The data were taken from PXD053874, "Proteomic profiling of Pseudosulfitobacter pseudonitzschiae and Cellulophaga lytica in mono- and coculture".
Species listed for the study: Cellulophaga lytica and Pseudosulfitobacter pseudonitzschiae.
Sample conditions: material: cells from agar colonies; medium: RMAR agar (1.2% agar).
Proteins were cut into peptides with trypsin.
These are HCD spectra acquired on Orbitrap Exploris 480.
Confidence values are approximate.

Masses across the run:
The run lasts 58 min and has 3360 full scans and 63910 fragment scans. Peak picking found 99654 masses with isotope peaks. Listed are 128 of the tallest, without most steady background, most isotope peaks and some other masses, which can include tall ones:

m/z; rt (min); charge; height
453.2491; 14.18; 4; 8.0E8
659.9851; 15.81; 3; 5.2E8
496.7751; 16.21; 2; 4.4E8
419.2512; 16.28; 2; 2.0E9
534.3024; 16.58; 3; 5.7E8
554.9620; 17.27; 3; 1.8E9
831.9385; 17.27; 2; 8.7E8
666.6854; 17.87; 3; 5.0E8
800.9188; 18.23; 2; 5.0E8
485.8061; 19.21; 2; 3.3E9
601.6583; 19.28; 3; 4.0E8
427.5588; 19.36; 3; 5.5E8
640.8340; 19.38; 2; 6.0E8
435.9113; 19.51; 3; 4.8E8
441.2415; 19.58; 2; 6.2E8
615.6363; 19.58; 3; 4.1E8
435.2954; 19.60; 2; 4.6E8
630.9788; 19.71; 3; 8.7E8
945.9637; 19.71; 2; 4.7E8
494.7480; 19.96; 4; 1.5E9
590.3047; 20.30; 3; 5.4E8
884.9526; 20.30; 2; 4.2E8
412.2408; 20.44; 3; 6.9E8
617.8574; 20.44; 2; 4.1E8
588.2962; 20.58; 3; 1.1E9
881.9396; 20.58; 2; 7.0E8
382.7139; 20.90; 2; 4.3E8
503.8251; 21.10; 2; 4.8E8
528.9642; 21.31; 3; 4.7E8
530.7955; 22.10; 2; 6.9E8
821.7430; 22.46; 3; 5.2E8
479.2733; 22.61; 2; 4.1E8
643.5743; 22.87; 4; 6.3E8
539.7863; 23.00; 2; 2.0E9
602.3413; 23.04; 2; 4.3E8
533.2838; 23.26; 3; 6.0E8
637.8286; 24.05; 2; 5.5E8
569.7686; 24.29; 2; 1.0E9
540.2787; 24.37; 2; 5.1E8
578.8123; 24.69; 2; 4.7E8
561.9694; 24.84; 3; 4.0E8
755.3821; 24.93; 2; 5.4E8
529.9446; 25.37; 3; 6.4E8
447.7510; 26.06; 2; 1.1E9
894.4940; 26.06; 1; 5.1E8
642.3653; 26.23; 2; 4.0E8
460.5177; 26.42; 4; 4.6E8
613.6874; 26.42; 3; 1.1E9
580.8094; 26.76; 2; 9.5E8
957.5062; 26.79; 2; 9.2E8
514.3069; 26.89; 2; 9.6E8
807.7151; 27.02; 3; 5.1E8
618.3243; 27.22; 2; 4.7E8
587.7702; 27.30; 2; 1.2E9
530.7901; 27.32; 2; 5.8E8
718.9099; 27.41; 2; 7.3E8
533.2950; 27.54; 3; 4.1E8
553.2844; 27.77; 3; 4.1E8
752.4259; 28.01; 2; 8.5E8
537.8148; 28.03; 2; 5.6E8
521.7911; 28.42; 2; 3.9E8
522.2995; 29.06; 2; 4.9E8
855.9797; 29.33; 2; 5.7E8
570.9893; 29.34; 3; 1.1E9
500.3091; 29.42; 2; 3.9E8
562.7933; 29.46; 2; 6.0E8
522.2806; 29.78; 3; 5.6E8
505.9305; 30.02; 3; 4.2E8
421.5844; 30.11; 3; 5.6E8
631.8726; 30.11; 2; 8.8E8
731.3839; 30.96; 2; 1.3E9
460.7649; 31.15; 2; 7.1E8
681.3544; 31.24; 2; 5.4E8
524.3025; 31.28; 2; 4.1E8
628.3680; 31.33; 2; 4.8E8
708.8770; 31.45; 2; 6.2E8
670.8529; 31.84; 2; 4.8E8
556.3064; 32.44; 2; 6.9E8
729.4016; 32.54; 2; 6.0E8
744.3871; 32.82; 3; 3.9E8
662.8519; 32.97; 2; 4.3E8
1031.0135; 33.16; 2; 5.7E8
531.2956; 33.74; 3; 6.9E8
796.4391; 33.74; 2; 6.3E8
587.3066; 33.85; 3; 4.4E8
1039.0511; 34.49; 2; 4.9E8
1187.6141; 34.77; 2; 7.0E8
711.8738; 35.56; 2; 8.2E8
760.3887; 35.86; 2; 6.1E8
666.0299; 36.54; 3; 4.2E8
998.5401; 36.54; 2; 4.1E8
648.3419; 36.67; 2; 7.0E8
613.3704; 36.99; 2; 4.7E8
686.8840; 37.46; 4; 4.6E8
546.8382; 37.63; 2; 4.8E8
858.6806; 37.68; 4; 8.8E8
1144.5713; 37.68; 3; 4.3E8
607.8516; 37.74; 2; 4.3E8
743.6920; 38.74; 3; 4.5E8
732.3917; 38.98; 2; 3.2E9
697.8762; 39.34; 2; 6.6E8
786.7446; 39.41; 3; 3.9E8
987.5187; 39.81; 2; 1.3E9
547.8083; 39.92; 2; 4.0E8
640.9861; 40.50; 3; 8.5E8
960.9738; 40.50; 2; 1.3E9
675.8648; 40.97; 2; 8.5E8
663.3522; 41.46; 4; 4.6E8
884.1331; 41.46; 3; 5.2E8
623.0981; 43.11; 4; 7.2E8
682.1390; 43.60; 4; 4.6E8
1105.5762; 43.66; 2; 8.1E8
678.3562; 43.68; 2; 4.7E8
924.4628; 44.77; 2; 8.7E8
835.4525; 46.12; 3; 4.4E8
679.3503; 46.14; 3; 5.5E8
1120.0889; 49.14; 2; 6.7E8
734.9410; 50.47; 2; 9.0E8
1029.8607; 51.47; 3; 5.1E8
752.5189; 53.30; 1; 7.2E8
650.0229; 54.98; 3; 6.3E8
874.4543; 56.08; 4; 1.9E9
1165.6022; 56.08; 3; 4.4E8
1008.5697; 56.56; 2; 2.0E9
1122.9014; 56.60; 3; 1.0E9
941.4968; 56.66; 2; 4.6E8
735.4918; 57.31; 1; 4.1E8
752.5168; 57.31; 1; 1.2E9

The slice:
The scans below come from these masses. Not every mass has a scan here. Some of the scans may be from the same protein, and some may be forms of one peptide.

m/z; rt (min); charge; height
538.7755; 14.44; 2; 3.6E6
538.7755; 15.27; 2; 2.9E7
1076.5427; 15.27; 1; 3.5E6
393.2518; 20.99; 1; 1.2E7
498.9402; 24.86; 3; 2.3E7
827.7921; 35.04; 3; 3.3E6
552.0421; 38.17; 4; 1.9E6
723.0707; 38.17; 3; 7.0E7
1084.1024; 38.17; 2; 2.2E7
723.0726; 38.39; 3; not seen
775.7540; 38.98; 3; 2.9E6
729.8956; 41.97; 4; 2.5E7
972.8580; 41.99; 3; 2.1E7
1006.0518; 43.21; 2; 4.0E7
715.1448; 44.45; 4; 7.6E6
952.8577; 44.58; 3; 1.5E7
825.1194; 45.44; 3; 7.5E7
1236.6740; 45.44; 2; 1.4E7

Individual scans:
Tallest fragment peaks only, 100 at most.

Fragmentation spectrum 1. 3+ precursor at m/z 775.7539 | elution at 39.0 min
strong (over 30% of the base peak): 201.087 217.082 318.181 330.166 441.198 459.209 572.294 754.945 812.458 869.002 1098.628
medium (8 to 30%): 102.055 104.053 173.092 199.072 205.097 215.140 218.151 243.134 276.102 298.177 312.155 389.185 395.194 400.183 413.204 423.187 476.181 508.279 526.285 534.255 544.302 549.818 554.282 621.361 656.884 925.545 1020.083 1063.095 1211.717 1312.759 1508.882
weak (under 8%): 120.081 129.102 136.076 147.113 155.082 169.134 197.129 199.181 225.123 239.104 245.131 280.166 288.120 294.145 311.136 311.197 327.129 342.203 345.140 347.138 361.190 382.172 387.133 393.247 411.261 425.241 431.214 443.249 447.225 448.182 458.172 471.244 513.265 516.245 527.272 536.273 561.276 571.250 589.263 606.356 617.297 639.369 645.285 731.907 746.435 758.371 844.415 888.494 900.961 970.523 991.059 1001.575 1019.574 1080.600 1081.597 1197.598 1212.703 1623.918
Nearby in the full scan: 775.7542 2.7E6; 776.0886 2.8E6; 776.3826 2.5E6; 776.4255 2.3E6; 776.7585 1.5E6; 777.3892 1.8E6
Ion assignments: y1 +K 147.11; y2 +A 218.15; y8 888.49; y9 +L 1001.58; y10 +P 1098.63; y10++ 549.82; y11 +L 1211.72; y11++ 606.36; y12 +T 1312.76; y12++ 656.88; y14 +PV 1508.88; y14++ 754.95; y15 +D 1623.92; y15++ 812.46; y16++ +I 869.00; y17++ +I 925.55; y18++ +M 991.06; y19++ +G 1019.57; y20++ +S 1063.10; b2 +AE 201.09; b3 +S 288.12; b4 +G 345.14; b5 +M 476.18; b6 +I 589.26; y1-H2O 129.10; y10-NH3 1081.60; y14-NH3++ 746.44; b4-H2O 327.13; b5-H2O 458.17; b6-H2O 571.25; a2 173.09; PV-CO internal 169.13; PV internal 197.13; ES-H2O internal 199.07; TL internal 215.14; ES internal 217.08; MI internal 245.13; SGM internal 276.10; PVT-H2O internal 280.17; PVT internal 298.18; DPV internal 312.16; IID internal 342.20; SGMI internal 389.19; PVTL internal 411.26; DPVT internal 413.20; IDPV internal 425.24; imm E 102.06; imm M 104.05; y19++ M+1 1020.08
Likeliest peptide: AESGMIIDPVTLPLNSVVRDAK 0.99

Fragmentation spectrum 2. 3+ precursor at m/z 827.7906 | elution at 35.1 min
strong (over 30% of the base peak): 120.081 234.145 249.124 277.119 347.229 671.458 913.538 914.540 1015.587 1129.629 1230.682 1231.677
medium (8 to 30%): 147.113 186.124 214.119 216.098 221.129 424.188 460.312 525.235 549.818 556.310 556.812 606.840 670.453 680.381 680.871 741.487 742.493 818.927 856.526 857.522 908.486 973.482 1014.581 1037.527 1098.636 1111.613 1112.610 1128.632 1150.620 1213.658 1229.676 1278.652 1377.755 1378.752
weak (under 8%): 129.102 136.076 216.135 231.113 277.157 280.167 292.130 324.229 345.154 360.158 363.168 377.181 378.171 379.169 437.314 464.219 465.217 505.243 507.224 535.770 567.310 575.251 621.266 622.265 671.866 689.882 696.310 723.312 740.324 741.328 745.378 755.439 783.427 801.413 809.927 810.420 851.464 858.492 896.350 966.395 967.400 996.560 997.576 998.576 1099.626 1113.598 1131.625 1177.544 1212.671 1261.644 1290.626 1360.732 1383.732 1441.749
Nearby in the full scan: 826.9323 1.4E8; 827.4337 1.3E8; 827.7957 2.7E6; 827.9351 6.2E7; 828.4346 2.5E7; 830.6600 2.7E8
Compared with scan 1, this peptide measures about 156.11 Da heavier. The peaks in common include that scan's y1, y10 and y10++. Moved by the same mass: scan 1's b6 to 745.38 (b7 here).
Ion assignments: y1 +K 147.11; y10 1098.64; y10++ 549.82; b7 745.38; b9 +ID 973.48; b10++ +P 535.77; b13 +VTL 1383.73; y1-H2O 129.10
Likeliest peptide: RAESGMIIDPVTLPLNSVVRDAK 0.60 or anything else 0.40

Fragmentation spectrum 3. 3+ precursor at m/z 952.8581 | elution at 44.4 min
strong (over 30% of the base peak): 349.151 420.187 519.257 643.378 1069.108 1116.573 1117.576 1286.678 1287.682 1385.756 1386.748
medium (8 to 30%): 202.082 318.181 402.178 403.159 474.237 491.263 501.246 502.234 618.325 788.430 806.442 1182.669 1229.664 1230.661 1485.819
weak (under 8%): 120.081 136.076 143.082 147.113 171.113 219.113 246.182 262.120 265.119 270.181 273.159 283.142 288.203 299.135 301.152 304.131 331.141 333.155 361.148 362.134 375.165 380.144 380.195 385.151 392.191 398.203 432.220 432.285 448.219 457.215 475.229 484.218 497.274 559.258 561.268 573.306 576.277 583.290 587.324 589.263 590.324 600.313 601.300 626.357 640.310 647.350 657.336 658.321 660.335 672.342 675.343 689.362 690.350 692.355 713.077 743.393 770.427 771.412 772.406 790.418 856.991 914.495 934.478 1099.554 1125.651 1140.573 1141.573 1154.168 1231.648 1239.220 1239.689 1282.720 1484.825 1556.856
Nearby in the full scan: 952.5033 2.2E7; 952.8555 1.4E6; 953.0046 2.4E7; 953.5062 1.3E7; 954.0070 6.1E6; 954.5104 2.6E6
Ion assignments: y2 +LR 288.20; y15++ 856.99; y16++ +D 914.50; y19++ +PIV 1069.11; y20++ +I 1125.65; y21++ +G 1154.17; y22++ +G 1182.67; y23++ +I 1239.22; y24++ +S 1282.72; b3 +EYS 380.14; b3-H2O 362.13; b6-H2O 589.26; a2 265.12; imm Y 136.08
Likeliest peptide: EYSIGGIPIVDEEGKLIGIVTNRDLR 0.90

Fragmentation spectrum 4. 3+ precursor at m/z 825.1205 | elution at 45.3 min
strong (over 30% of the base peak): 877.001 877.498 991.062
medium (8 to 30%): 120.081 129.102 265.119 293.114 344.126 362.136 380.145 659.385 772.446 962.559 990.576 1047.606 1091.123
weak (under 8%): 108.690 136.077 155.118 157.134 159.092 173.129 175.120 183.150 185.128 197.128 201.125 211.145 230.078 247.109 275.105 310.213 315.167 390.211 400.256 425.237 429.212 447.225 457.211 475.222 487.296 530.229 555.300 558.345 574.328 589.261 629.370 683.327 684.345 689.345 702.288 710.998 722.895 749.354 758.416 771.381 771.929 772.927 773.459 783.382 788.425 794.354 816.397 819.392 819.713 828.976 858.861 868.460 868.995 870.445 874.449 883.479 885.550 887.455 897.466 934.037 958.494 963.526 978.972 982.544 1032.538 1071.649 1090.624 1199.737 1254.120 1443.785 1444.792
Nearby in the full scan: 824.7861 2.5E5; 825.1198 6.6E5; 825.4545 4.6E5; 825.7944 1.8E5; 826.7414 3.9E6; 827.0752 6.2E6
Ion assignments: y1 +R 175.12; y3 +TN 390.21; y6 +GIV 659.39; y8 +LI 885.55; y13 1443.79; y14++ +V 771.93; y16++ +PI 877.00; y21++ 1090.62; b2 +EY 293.11; b3 +S 380.15; b2-H2O 275.11; b3-H2O 362.14; b4-H2O 475.22; b6-H2O 589.26; a2 265.12; PIV internal 310.21; EGK internal 315.17; PIVDEE internal 683.33; imm Y 136.08; y16++ M+1 877.50; y21++ M+1 1091.12; y13 M+1 1444.79
Likeliest peptide: EYSIGGIPIVDEEGKLIGIVTNR picked at isotope +1 0.90

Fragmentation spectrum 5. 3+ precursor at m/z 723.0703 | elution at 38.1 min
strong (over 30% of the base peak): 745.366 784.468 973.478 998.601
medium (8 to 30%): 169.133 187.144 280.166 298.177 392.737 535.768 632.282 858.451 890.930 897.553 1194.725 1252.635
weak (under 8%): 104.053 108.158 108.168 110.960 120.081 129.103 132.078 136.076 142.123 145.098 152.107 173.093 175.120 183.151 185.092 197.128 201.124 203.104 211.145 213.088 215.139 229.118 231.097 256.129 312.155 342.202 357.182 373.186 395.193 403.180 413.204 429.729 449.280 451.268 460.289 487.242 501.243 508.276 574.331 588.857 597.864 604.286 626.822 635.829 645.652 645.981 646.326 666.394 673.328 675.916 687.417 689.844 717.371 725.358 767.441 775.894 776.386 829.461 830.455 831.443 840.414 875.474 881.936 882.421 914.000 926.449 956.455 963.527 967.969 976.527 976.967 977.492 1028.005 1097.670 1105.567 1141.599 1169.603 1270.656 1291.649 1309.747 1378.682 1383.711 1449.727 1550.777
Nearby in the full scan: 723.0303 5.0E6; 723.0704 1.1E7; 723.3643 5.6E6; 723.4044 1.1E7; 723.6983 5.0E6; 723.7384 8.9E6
Ion assignments: y1 +R 175.12; y4 +SVV 460.29; y5 +N 574.33; y6 +L 687.42; y7 +P 784.47; y7++ 392.74; y8 +L 897.55; y8++ 449.28; y9 +T 998.60; y10 +V 1097.67; y11 +P 1194.73; y11++ 597.86; y12 +D 1309.75; b5 501.24; b6 +M 632.28; b7 +I 745.37; b7++ 373.19; b8 +I 858.45; b8++ 429.73; b9 +D 973.48; b9++ 487.24; b10++ +P 535.77; b11 +V 1169.60; b12 +T 1270.66; b12++ 635.83; y7-NH3 767.44; y11-H2O++ 588.86; b9-NH3 956.46; b12-H2O 1252.64; b12-H2O++ 626.82; a6 604.29; a7 717.37; a8 830.46; a11 1141.60; PV-CO internal 169.13; LP-CO internal 183.15; DP-CO internal 185.09; TL-CO internal 187.14; PV internal 197.13; VT internal 201.12; LP internal 211.15; DP internal 213.09; TL internal 215.14; ID internal 229.12; PVT-H2O internal 280.17; PVT internal 298.18; DPV internal 312.16; IID internal 342.20; DPVT internal 413.20; imm M 104.05
Likeliest peptide: RAESGMIIDPVTLPLNSVVR 0.99

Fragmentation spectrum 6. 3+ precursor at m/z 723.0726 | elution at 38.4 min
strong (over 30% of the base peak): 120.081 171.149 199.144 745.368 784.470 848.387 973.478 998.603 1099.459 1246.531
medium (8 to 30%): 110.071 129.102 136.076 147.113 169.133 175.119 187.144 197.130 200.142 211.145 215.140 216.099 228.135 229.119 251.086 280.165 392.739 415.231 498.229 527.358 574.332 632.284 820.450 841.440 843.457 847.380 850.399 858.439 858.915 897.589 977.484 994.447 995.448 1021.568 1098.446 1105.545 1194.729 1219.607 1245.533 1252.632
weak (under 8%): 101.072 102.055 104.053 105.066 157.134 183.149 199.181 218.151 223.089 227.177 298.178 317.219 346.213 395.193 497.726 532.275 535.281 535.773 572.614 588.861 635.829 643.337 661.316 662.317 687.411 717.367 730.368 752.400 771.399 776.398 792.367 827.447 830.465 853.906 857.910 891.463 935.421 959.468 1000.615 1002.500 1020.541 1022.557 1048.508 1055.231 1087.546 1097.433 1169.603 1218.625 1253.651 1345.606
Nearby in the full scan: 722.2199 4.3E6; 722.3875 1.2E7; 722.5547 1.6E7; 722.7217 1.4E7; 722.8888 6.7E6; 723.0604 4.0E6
The same precursor as scan 5 and at about the same time. Shared peaks include scan 5's b12++, y1, y5, y6, y7, y7++, y9 and y11.
Ion assignments: y1 +R 175.12; y5 574.33; y6 +L 687.41; y7 +P 784.47; y7++ 392.74; y9 +TL 998.60; y11 +PV 1194.73; b6 632.28; b7 +I 745.37; b9 +ID 973.48; b10++ +P 535.77; b11 +V 1169.60; b12++ +T 635.83; y11-H2O++ 588.86; b12-H2O 1252.63; PVT-H2O internal 280.17; PVT internal 298.18; imm E 102.06; imm M 104.05
Likeliest peptide: RAESGMIIDPVTLPLNSVVR 0.99

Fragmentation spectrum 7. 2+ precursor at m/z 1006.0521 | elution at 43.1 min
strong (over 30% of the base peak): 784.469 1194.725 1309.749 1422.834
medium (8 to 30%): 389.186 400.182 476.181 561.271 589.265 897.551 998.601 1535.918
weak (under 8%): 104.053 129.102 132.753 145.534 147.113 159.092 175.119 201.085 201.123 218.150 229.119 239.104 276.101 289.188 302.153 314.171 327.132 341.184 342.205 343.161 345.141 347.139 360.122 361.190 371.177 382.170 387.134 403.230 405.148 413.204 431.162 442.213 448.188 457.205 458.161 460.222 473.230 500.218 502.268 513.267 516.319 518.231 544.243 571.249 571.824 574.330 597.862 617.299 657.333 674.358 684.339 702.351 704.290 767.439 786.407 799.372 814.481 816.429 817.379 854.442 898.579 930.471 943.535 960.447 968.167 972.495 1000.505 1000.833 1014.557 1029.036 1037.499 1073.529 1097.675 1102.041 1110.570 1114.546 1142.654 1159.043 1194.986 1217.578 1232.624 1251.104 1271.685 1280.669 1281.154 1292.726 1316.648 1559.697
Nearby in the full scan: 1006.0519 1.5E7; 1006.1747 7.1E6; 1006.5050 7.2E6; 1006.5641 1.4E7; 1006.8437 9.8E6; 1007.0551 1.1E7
Compared with scan 5, this peptide measures about 156.10 Da lighter. Shared peaks include scan 5's y5, y7, y8, y9, y10, y11, y11++ and y12. Shifted by that mass: scan 5's b5 to 345.14 (b4 here), b6 to 476.18 (b5 here), b7 to 589.27 (b6 here), b8 to 702.35 (b7 here), b9 to 817.38 (b8 here).
Ion assignments: y1 +R 175.12; y5 574.33; y7 +PL 784.47; y8 +L 897.55; y9 +T 998.60; y10 +V 1097.68; y11 +P 1194.73; y11++ 597.86; y12 +D 1309.75; y13 +I 1422.83; y14 +I 1535.92; b2 +AE 201.09; b4 +SG 345.14; b5 +M 476.18; b6 +I 589.27; b7 +I 702.35; b8 +D 817.38; b11 +PVT 1114.55; y7-NH3 767.44; y12-NH3 1292.73; b4-H2O 327.13; b6-H2O 571.25; b7-H2O 684.34; b8-H2O 799.37; a5 448.19; a6 561.27; a7 674.36; VT internal 201.12; SGM internal 276.10; GMI internal 302.15; IID internal 342.21; SGMI internal 389.19; ESGM internal 405.15; DPVT internal 413.20; imm M 104.05
Likeliest peptide: AESGMIIDPVTLPLNSVVR 0.99
Looks chimeric with: DLNNPDKYIGSVENWEKAENAIINAAK (3+, m/z 1006.18): y1 147.11; y2 218.15; b2 229.12; y3 289.19; b3 343.16; y4 403.23; b4 457.21; y5 516.32; y8 814.48; b8 960.45; y10 1014.56; b9 1073.53; y11 1142.65; b11 1217.58; b12 1316.65

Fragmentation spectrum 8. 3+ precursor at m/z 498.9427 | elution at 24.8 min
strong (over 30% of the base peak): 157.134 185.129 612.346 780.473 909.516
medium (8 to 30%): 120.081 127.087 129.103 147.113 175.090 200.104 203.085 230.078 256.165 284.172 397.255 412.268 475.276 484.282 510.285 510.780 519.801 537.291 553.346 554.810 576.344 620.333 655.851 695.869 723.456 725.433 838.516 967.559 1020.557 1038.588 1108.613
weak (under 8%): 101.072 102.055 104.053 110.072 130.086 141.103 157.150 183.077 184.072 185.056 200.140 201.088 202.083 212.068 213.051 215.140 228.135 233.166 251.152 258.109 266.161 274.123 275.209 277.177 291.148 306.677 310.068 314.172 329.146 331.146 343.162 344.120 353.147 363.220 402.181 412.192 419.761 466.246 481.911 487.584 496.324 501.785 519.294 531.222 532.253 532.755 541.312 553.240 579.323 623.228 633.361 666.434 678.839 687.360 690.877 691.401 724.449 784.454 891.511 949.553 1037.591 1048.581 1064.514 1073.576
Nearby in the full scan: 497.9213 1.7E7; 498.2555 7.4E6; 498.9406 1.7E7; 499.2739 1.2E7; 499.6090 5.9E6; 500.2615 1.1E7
Ion assignments: y1 +K 147.11; y2 +H 284.17; y3 +L 397.26; y4 +V 496.32; y5 +G 553.35; y5++ 277.18; y6 +I 666.43; y7 +G 723.46; y8 +G 780.47; y9 +E 909.52; y10++ +Q 519.29; y11 +A 1108.61; y11++ 554.81; y12++ +M 620.33; y13++ +A 655.85; b2 +AI 185.13; b3 +A 256.17; y1-H2O 129.10; y1-NH3 130.09; y2-H2O 266.16; y9-H2O 891.51; y10-NH3 1020.56; y10-H2O++ 510.29; y10-NH3++ 510.78; a2 157.13; AM-CO internal 175.09; AQ internal 200.10; AM internal 203.09; GGI internal 228.14; LH internal 251.15; QE internal 258.11; AMA internal 274.12; AQE internal 329.15; MAQ internal 331.15; AMAQ internal 402.18; imm Q 101.07; imm E 102.06; imm M 104.05; imm H 110.07
Likeliest peptide: AIAMAQEGGIGVLHK 0.99

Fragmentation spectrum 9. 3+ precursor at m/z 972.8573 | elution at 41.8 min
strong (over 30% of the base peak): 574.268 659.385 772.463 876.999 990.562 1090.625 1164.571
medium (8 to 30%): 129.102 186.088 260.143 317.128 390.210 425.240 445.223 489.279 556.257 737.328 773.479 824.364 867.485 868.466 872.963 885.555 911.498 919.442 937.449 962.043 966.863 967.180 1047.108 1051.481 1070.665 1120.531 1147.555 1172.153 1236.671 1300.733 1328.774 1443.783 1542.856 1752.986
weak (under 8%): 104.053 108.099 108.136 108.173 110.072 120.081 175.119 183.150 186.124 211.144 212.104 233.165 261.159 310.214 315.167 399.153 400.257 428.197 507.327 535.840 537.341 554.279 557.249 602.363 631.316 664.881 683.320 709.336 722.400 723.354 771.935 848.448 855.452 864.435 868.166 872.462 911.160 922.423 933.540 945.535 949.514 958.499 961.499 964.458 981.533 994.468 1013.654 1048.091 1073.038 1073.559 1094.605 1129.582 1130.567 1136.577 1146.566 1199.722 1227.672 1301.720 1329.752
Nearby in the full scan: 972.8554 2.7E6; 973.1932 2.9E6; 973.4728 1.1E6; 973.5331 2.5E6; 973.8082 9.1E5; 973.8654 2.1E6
Ion assignments: y1 +R 175.12; y3 +TN 390.21; y4 +V 489.28; y5 +I 602.36; y6 +G 659.39; y7 +I 772.46; y8 +L 885.56; y9 +K 1013.65; y9++ 507.33; y10 +G 1070.67; y10++ 535.84; y11 +E 1199.72; y12 +E 1328.77; y12++ 664.88; y13 +D 1443.78; y13++ 722.40; y14 +V 1542.86; y14++ 771.94; y16 +PI 1752.99; y16++ 877.00; y17++ +I 933.54; y18++ +G 962.04; y19++ +G 990.56; y20++ +I 1047.11; y21++ +S 1090.63; y22++ +Y 1172.15; y23++ +E 1236.67; y24++ +K 1300.73; y24+++ 867.49; y25+++ +M 911.16; b2 +AN 186.09; b3 +M 317.13; b4 +K 445.22; b5 +E 574.27; b6 +Y 737.33; b7 +S 824.36; b8 +I 937.45; b9 +G 994.47; b10 +G 1051.48; b11 +I 1164.57; b12++ +P 631.32; b20++ 1073.04; b21++ +I 1129.58; y23-H2O++ 1227.67; b4-NH3 428.20; b5-H2O 556.26; b8-H2O 919.44; b11-H2O 1146.57; b11-NH3 1147.56; a6 709.34; a11 1136.58; prec-H2O+++ 966.86; prec-NH3+++ 967.18; IP-CO internal 183.15; GK internal 186.12; IP internal 211.14; MK internal 260.14; PIV internal 310.21; EGK internal 315.17; PIVD internal 425.24; PIVDE internal 554.28; imm M 104.05; y25+++ M+1 911.50
Likeliest peptide: ANMKEYSIGGIPIVDEEGKLIGIVTNR 0.99

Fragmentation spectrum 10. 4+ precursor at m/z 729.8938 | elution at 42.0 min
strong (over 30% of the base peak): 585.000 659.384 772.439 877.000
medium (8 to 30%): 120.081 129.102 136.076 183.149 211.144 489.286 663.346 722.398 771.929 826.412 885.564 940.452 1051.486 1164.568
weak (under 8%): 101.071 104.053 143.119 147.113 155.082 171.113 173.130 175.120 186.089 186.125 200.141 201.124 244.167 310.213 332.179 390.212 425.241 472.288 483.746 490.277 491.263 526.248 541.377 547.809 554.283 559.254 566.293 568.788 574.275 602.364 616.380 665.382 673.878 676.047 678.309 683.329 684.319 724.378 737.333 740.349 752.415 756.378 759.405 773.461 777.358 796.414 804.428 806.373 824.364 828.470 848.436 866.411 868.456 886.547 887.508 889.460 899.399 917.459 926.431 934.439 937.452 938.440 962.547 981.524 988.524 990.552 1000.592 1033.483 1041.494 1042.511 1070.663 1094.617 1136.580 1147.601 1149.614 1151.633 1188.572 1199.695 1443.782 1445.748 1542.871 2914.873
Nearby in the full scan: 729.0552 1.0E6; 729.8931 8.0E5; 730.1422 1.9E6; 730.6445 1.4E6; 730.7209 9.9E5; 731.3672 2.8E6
The same neutral mass as scan 9, in a different charge state and at about the same time. Recurring here: that scan's y10, y11, y13, y13++, y14, y14++, y16++ and y19++.
Ion assignments: y1 +R 175.12; y3 +TN 390.21; y4 +V 489.29; y5 +I 602.36; y6 +G 659.38; y8 +LI 885.56; y10 +GK 1070.66; y11 +E 1199.70; y13 +DE 1443.78; y13++ 722.40; y14 +V 1542.87; y14++ 771.93; y15++ +I 828.47; y16++ +P 877.00; y16+++ 585.00; y19++ +GGI 990.55; b2 +AN 186.09; b5 +MKE 574.28; b6 +Y 737.33; b7 +S 824.36; b8 +I 937.45; b10 +GG 1051.49; b10++ 526.25; b11 +I 1164.57; b10-H2O 1033.48; a11 1136.58; IG-CO internal 143.12; IG internal 171.11; SI-CO internal 173.13; IP-CO internal 183.15; GK internal 186.13; SI internal 201.12; IP internal 211.14; PIV internal 310.21; PIVD internal 425.24; PIVDE internal 554.28; PIVDEE internal 683.33; imm M 104.05; imm Y 136.08
Likeliest peptide: ANMKEYSIGGIPIVDEEGKLIGIVTNR 0.99

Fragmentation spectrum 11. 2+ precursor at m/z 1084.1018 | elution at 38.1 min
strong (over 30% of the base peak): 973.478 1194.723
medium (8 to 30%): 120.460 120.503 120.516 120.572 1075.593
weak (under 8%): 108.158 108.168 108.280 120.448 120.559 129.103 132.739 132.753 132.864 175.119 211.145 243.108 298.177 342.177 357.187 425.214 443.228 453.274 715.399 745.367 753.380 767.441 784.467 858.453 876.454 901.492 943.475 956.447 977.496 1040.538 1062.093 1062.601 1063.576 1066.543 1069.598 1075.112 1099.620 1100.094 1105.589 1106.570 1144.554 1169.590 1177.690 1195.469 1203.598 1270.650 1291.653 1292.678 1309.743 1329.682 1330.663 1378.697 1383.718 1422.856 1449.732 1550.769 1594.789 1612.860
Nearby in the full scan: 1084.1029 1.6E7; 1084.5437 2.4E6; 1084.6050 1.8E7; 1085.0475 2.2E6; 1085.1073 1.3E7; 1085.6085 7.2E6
The same neutral mass as scan 5, in a different charge state and at about the same time. Shared peaks include scan 5's b8, b9, b11, b12, y1, y7, y11 and y12.
Ion assignments: y1 +R 175.12; y7 784.47; y11 1194.72; y12 +D 1309.74; b3 +RAE 357.19; b7 745.37; b8 +I 858.45; b9 +D 973.48; b11 +PV 1169.59; b12 +T 1270.65; b13 +L 1383.72; y7-NH3 767.44; y11-NH3 1177.69; b9-NH3 956.45; prec-NH3++ 1075.59; LP internal 211.15; PVT internal 298.18
Likeliest peptide: RAESGMIIDPVTLPLNSVVR 0.90

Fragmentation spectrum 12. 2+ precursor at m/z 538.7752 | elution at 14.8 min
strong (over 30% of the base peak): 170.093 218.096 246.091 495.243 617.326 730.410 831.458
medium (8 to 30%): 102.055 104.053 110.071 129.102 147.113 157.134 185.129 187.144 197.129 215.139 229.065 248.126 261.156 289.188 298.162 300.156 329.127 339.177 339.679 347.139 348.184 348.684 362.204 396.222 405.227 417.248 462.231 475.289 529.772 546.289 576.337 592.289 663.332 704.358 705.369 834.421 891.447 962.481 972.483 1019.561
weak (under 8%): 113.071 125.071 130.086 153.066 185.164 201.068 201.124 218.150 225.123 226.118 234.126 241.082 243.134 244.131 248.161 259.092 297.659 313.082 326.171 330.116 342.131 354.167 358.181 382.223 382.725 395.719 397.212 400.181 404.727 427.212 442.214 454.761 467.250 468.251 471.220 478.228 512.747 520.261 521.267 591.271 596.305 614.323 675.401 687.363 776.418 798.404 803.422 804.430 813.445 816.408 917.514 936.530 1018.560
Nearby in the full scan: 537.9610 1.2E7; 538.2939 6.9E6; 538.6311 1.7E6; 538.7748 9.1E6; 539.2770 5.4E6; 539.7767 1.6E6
Ion assignments: y1 +K 147.11; y2 +A 218.15; y3 +A 289.19; y4 +Q 417.25; y5 +E 546.29; y6 +A 617.33; y7 +I 730.41; y8 +T 831.46; b2 +NM 246.09; b3 +T 347.14; y1-H2O 129.10; y1-NH3 130.09; y2-NH3 201.12; y8-H2O 813.45; b2-NH3 229.07; b3-H2O 329.13; b3-NH3 330.12; b4-H2O 442.21; a2 218.10; prec-H2O++ 529.77; AEQA internal 400.18; imm E 102.06; imm M 104.05
Likeliest peptide: NMTIAEQAAK 0.99

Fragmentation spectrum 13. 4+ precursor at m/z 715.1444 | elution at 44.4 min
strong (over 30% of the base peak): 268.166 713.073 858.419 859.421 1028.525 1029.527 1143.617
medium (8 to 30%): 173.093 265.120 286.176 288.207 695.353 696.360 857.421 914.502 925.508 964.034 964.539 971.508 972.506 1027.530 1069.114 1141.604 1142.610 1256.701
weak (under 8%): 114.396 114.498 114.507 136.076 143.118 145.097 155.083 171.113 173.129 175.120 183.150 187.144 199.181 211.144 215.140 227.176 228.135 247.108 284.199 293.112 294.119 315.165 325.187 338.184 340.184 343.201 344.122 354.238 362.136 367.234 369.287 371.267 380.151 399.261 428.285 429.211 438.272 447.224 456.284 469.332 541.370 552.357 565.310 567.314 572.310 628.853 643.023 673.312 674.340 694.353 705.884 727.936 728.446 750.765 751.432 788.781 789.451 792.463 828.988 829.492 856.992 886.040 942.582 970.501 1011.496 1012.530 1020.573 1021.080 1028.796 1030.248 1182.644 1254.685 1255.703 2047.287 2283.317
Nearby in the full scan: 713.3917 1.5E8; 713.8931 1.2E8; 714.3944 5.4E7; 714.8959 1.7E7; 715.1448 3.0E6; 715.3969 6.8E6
Ion assignments: y1 +R 175.12; y2 +L 288.21; y13++ 727.94; y14++ +E 792.46; y15++ +E 856.99; y16++ +D 914.50; y17++ +V 964.03; y17+++ 643.02; y18++ +I 1020.57; y19++ +P 1069.11; y19+++ 713.07; y20+++ +I 750.77; y22++ +GG 1182.64; y22+++ 788.78; b2 +EY 293.11; b3 +S 380.15; b3-H2O 362.14; a2 265.12; imm Y 136.08; y17++ M+1 964.54; y18++ M+1 1021.08
Likeliest peptide: EYSIGGIPIVDEEGKLIGIVTNRDLR picked at isotope +1 0.99

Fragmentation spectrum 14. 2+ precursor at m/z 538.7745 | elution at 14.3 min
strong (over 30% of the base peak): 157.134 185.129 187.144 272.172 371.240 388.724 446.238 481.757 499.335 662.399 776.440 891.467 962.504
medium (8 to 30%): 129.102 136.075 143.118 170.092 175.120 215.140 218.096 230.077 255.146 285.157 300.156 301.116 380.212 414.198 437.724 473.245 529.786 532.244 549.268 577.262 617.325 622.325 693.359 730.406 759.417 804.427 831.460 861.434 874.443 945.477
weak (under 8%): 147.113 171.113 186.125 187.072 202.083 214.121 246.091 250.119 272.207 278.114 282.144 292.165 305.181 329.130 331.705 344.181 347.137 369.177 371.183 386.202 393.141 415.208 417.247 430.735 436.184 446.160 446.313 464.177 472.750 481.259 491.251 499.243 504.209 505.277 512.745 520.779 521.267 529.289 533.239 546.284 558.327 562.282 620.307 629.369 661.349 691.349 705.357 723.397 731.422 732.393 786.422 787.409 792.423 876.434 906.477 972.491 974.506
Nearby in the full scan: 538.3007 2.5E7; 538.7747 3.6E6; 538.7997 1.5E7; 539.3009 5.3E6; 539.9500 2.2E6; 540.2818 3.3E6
Same precursor as scan 12. The peaks in common include scan 12's b2, b3, y1, y4, y5, y6, y7 and y8.
Ion assignments: y1 +K 147.11; y4 +QAA 417.25; y5 +E 546.28; y6 +A 617.33; y7 +I 730.41; y8 +T 831.46; y9 +M 962.50; y9++ 481.76; b2 +NM 246.09; b3 +T 347.14; y1-H2O 129.10; y6-H2O++ 300.16; y9-NH3 945.48; y9-H2O++ 472.75; y9-NH3++ 473.25; b3-H2O 329.13; a2 218.10
Likeliest peptide: NMTIAEQAAK 0.99
Looks chimeric with: LADNYKVPR (2+, m/z 538.30): y1 175.12; b2 185.13; y2 272.17; y3 371.24; b4 414.20; y4 499.34; b5 577.26; y5 662.40; b6 705.36; y6 776.44; b7 804.43; y7 891.47

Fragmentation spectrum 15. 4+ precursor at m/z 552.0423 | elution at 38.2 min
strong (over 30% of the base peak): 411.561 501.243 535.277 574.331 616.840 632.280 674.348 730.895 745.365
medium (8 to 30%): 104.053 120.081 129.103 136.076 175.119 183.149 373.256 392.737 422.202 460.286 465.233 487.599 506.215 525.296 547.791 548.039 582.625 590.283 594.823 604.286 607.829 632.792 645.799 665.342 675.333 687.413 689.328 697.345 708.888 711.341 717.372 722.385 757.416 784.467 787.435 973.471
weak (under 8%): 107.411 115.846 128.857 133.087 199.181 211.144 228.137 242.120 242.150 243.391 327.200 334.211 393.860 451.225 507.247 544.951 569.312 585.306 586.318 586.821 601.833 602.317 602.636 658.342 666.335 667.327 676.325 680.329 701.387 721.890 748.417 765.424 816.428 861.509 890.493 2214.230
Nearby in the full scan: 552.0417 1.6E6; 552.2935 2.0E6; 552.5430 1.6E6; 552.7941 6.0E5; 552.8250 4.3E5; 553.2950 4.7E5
Against scan 6, this peptide measures about 37.94 Da heavier. Recurring here: scan 6's b6, b7, y1, y5, y6, y7 and y7++.
Ion assignments: y1 +R 175.12; y3 +VV 373.26; y4 +S 460.29; y5 +N 574.33; y6 +L 687.41; y7 +P 784.47; y7++ 392.74; y12++ 674.35; y13++ +I 730.90; y14++ +I 787.44; b5 501.24; b6 +M 632.28; b7 +I 745.37; b9++ +ID[Cation:K] 506.22; b11++ +PV 604.29; b13++ +TL 711.34; b15++ +PL 816.43; y12-H2O++ 665.34; y13-H2O++ 721.89; y13-NH3++ 722.39; b5-H2O++ 242.12; b12-H2O++ 645.80; a7 717.37; prec-NH3++++ 547.79; LP-CO internal 183.15; LP internal 211.14; imm M 104.05; prec-NH3++++ M+1 548.04
Likeliest peptide: RAESGMIIDPVTLPLNSVVR and a potassium ion in place of a proton (+37.956 Da), position not fixed by the fragments 0.90

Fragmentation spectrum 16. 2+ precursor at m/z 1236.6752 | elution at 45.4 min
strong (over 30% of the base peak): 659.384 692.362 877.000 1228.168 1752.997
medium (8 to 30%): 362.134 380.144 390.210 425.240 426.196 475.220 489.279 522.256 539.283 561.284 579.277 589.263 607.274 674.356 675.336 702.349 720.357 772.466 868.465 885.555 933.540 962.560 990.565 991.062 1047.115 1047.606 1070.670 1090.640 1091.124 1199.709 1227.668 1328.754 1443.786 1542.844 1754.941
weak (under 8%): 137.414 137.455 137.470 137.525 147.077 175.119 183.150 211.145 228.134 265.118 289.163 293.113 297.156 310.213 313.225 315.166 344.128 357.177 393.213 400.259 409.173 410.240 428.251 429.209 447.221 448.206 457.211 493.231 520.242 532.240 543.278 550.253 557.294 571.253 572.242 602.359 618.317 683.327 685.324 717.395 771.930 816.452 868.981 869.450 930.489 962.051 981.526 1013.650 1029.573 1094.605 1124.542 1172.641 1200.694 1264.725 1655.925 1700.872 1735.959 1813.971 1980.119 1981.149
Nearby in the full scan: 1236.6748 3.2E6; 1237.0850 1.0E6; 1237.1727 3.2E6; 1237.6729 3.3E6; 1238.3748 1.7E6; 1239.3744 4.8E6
Against scan 3, this peptide measures about 384.22 Da lighter. Shared peaks include scan 3's b3. Moved by the same mass, divided by the ion's charge: that scan's y19++ to 877.00 (y16++ here), y20++ to 933.54 (y17++ here), y21++ to 962.05 (y18++ here), y22++ to 990.57 (y19++ here), y23++ to 1047.12 (y20++ here).
Ion assignments: y1 +R 175.12; y2 +N 289.16; y3 +T 390.21; y4 +V 489.28; y5 +I 602.36; y6 +G 659.38; y7 +I 772.47; y8 +L 885.56; y9 +K 1013.65; y10 +G 1070.67; y11 +E 1199.71; y12 +E 1328.75; y13 +D 1443.79; y14 +V 1542.84; y14++ 771.93; y15 +I 1655.93; y16 +P 1753.00; y16++ 877.00; y17++ +I 933.54; y18++ +G 962.05; y19 +G 1980.12; y19++ 990.57; y20++ +I 1047.12; b2 +EY 293.11; b3 +S 380.14; b4 +I 493.23; b5 +G 550.25; b6 +G 607.27; b7 +I 720.36; b9 +PI 930.49; b10 +V 1029.57; b16 1700.87; b17 +I 1813.97; y16-NH3 1735.96; b3-H2O 362.13; b4-H2O 475.22; b5-H2O 532.24; b6-H2O 589.26; b7-H2O 702.35; a2 265.12; a5 522.26; a6 579.28; a7 692.36; prec-H2O++ 1227.67; prec-NH3++ 1228.17; IP-CO internal 183.15; IP internal 211.15; IGG internal 228.13; EGK-H2O internal 297.16; PIV internal 310.21; EGK internal 315.17; PIVD internal 425.24; EGKL internal 428.25; PIVDEE internal 683.33; y18++ M+1 962.56; y19++ M+1 991.06
Likeliest peptide: EYSIGGIPIVDEEGKLIGIVTNR 0.99

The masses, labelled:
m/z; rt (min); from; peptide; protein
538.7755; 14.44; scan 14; NMTIAEQAAK; guaB
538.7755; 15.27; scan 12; NMTIAEQAAK; guaB
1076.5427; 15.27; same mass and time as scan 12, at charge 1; NMTIAEQAAK; guaB
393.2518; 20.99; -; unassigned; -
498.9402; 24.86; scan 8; AIAMAQEGGIGVLHK; guaB
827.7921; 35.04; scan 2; RAESGMIIDPVTLPLNSVVRDAK (uncertain); guaB, if the peptide is right
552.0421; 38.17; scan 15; RAESGMIIDPVTLPLNSVVR plus a potassium ion in place of a proton (+37.956 Da), site not determined; guaB
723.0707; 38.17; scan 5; RAESGMIIDPVTLPLNSVVR; guaB
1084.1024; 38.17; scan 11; RAESGMIIDPVTLPLNSVVR; guaB
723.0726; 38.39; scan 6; RAESGMIIDPVTLPLNSVVR; guaB
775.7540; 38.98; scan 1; AESGMIIDPVTLPLNSVVRDAK; guaB
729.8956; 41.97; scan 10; ANMKEYSIGGIPIVDEEGKLIGIVTNR; guaB
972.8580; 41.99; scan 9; ANMKEYSIGGIPIVDEEGKLIGIVTNR; guaB
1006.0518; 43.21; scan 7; AESGMIIDPVTLPLNSVVR; guaB
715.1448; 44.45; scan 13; EYSIGGIPIVDEEGKLIGIVTNRDLR picked at isotope +1; guaB
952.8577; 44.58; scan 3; EYSIGGIPIVDEEGKLIGIVTNRDLR; guaB
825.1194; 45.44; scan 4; EYSIGGIPIVDEEGKLIGIVTNR picked at isotope +1; guaB
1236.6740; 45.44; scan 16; EYSIGGIPIVDEEGKLIGIVTNR; guaB

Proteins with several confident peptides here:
- Scans 1, 3, 4, 5, 6, 7, 8, 9, 10, 11, 12, 13, 14, 15 and 16: 8 peptides of Inosine-5'-monophosphate dehydrogenase (guaB, F0RFY9). These scans cover residues 62-86 and 92-144 of its 490 residues. Scan 2 may belong here too.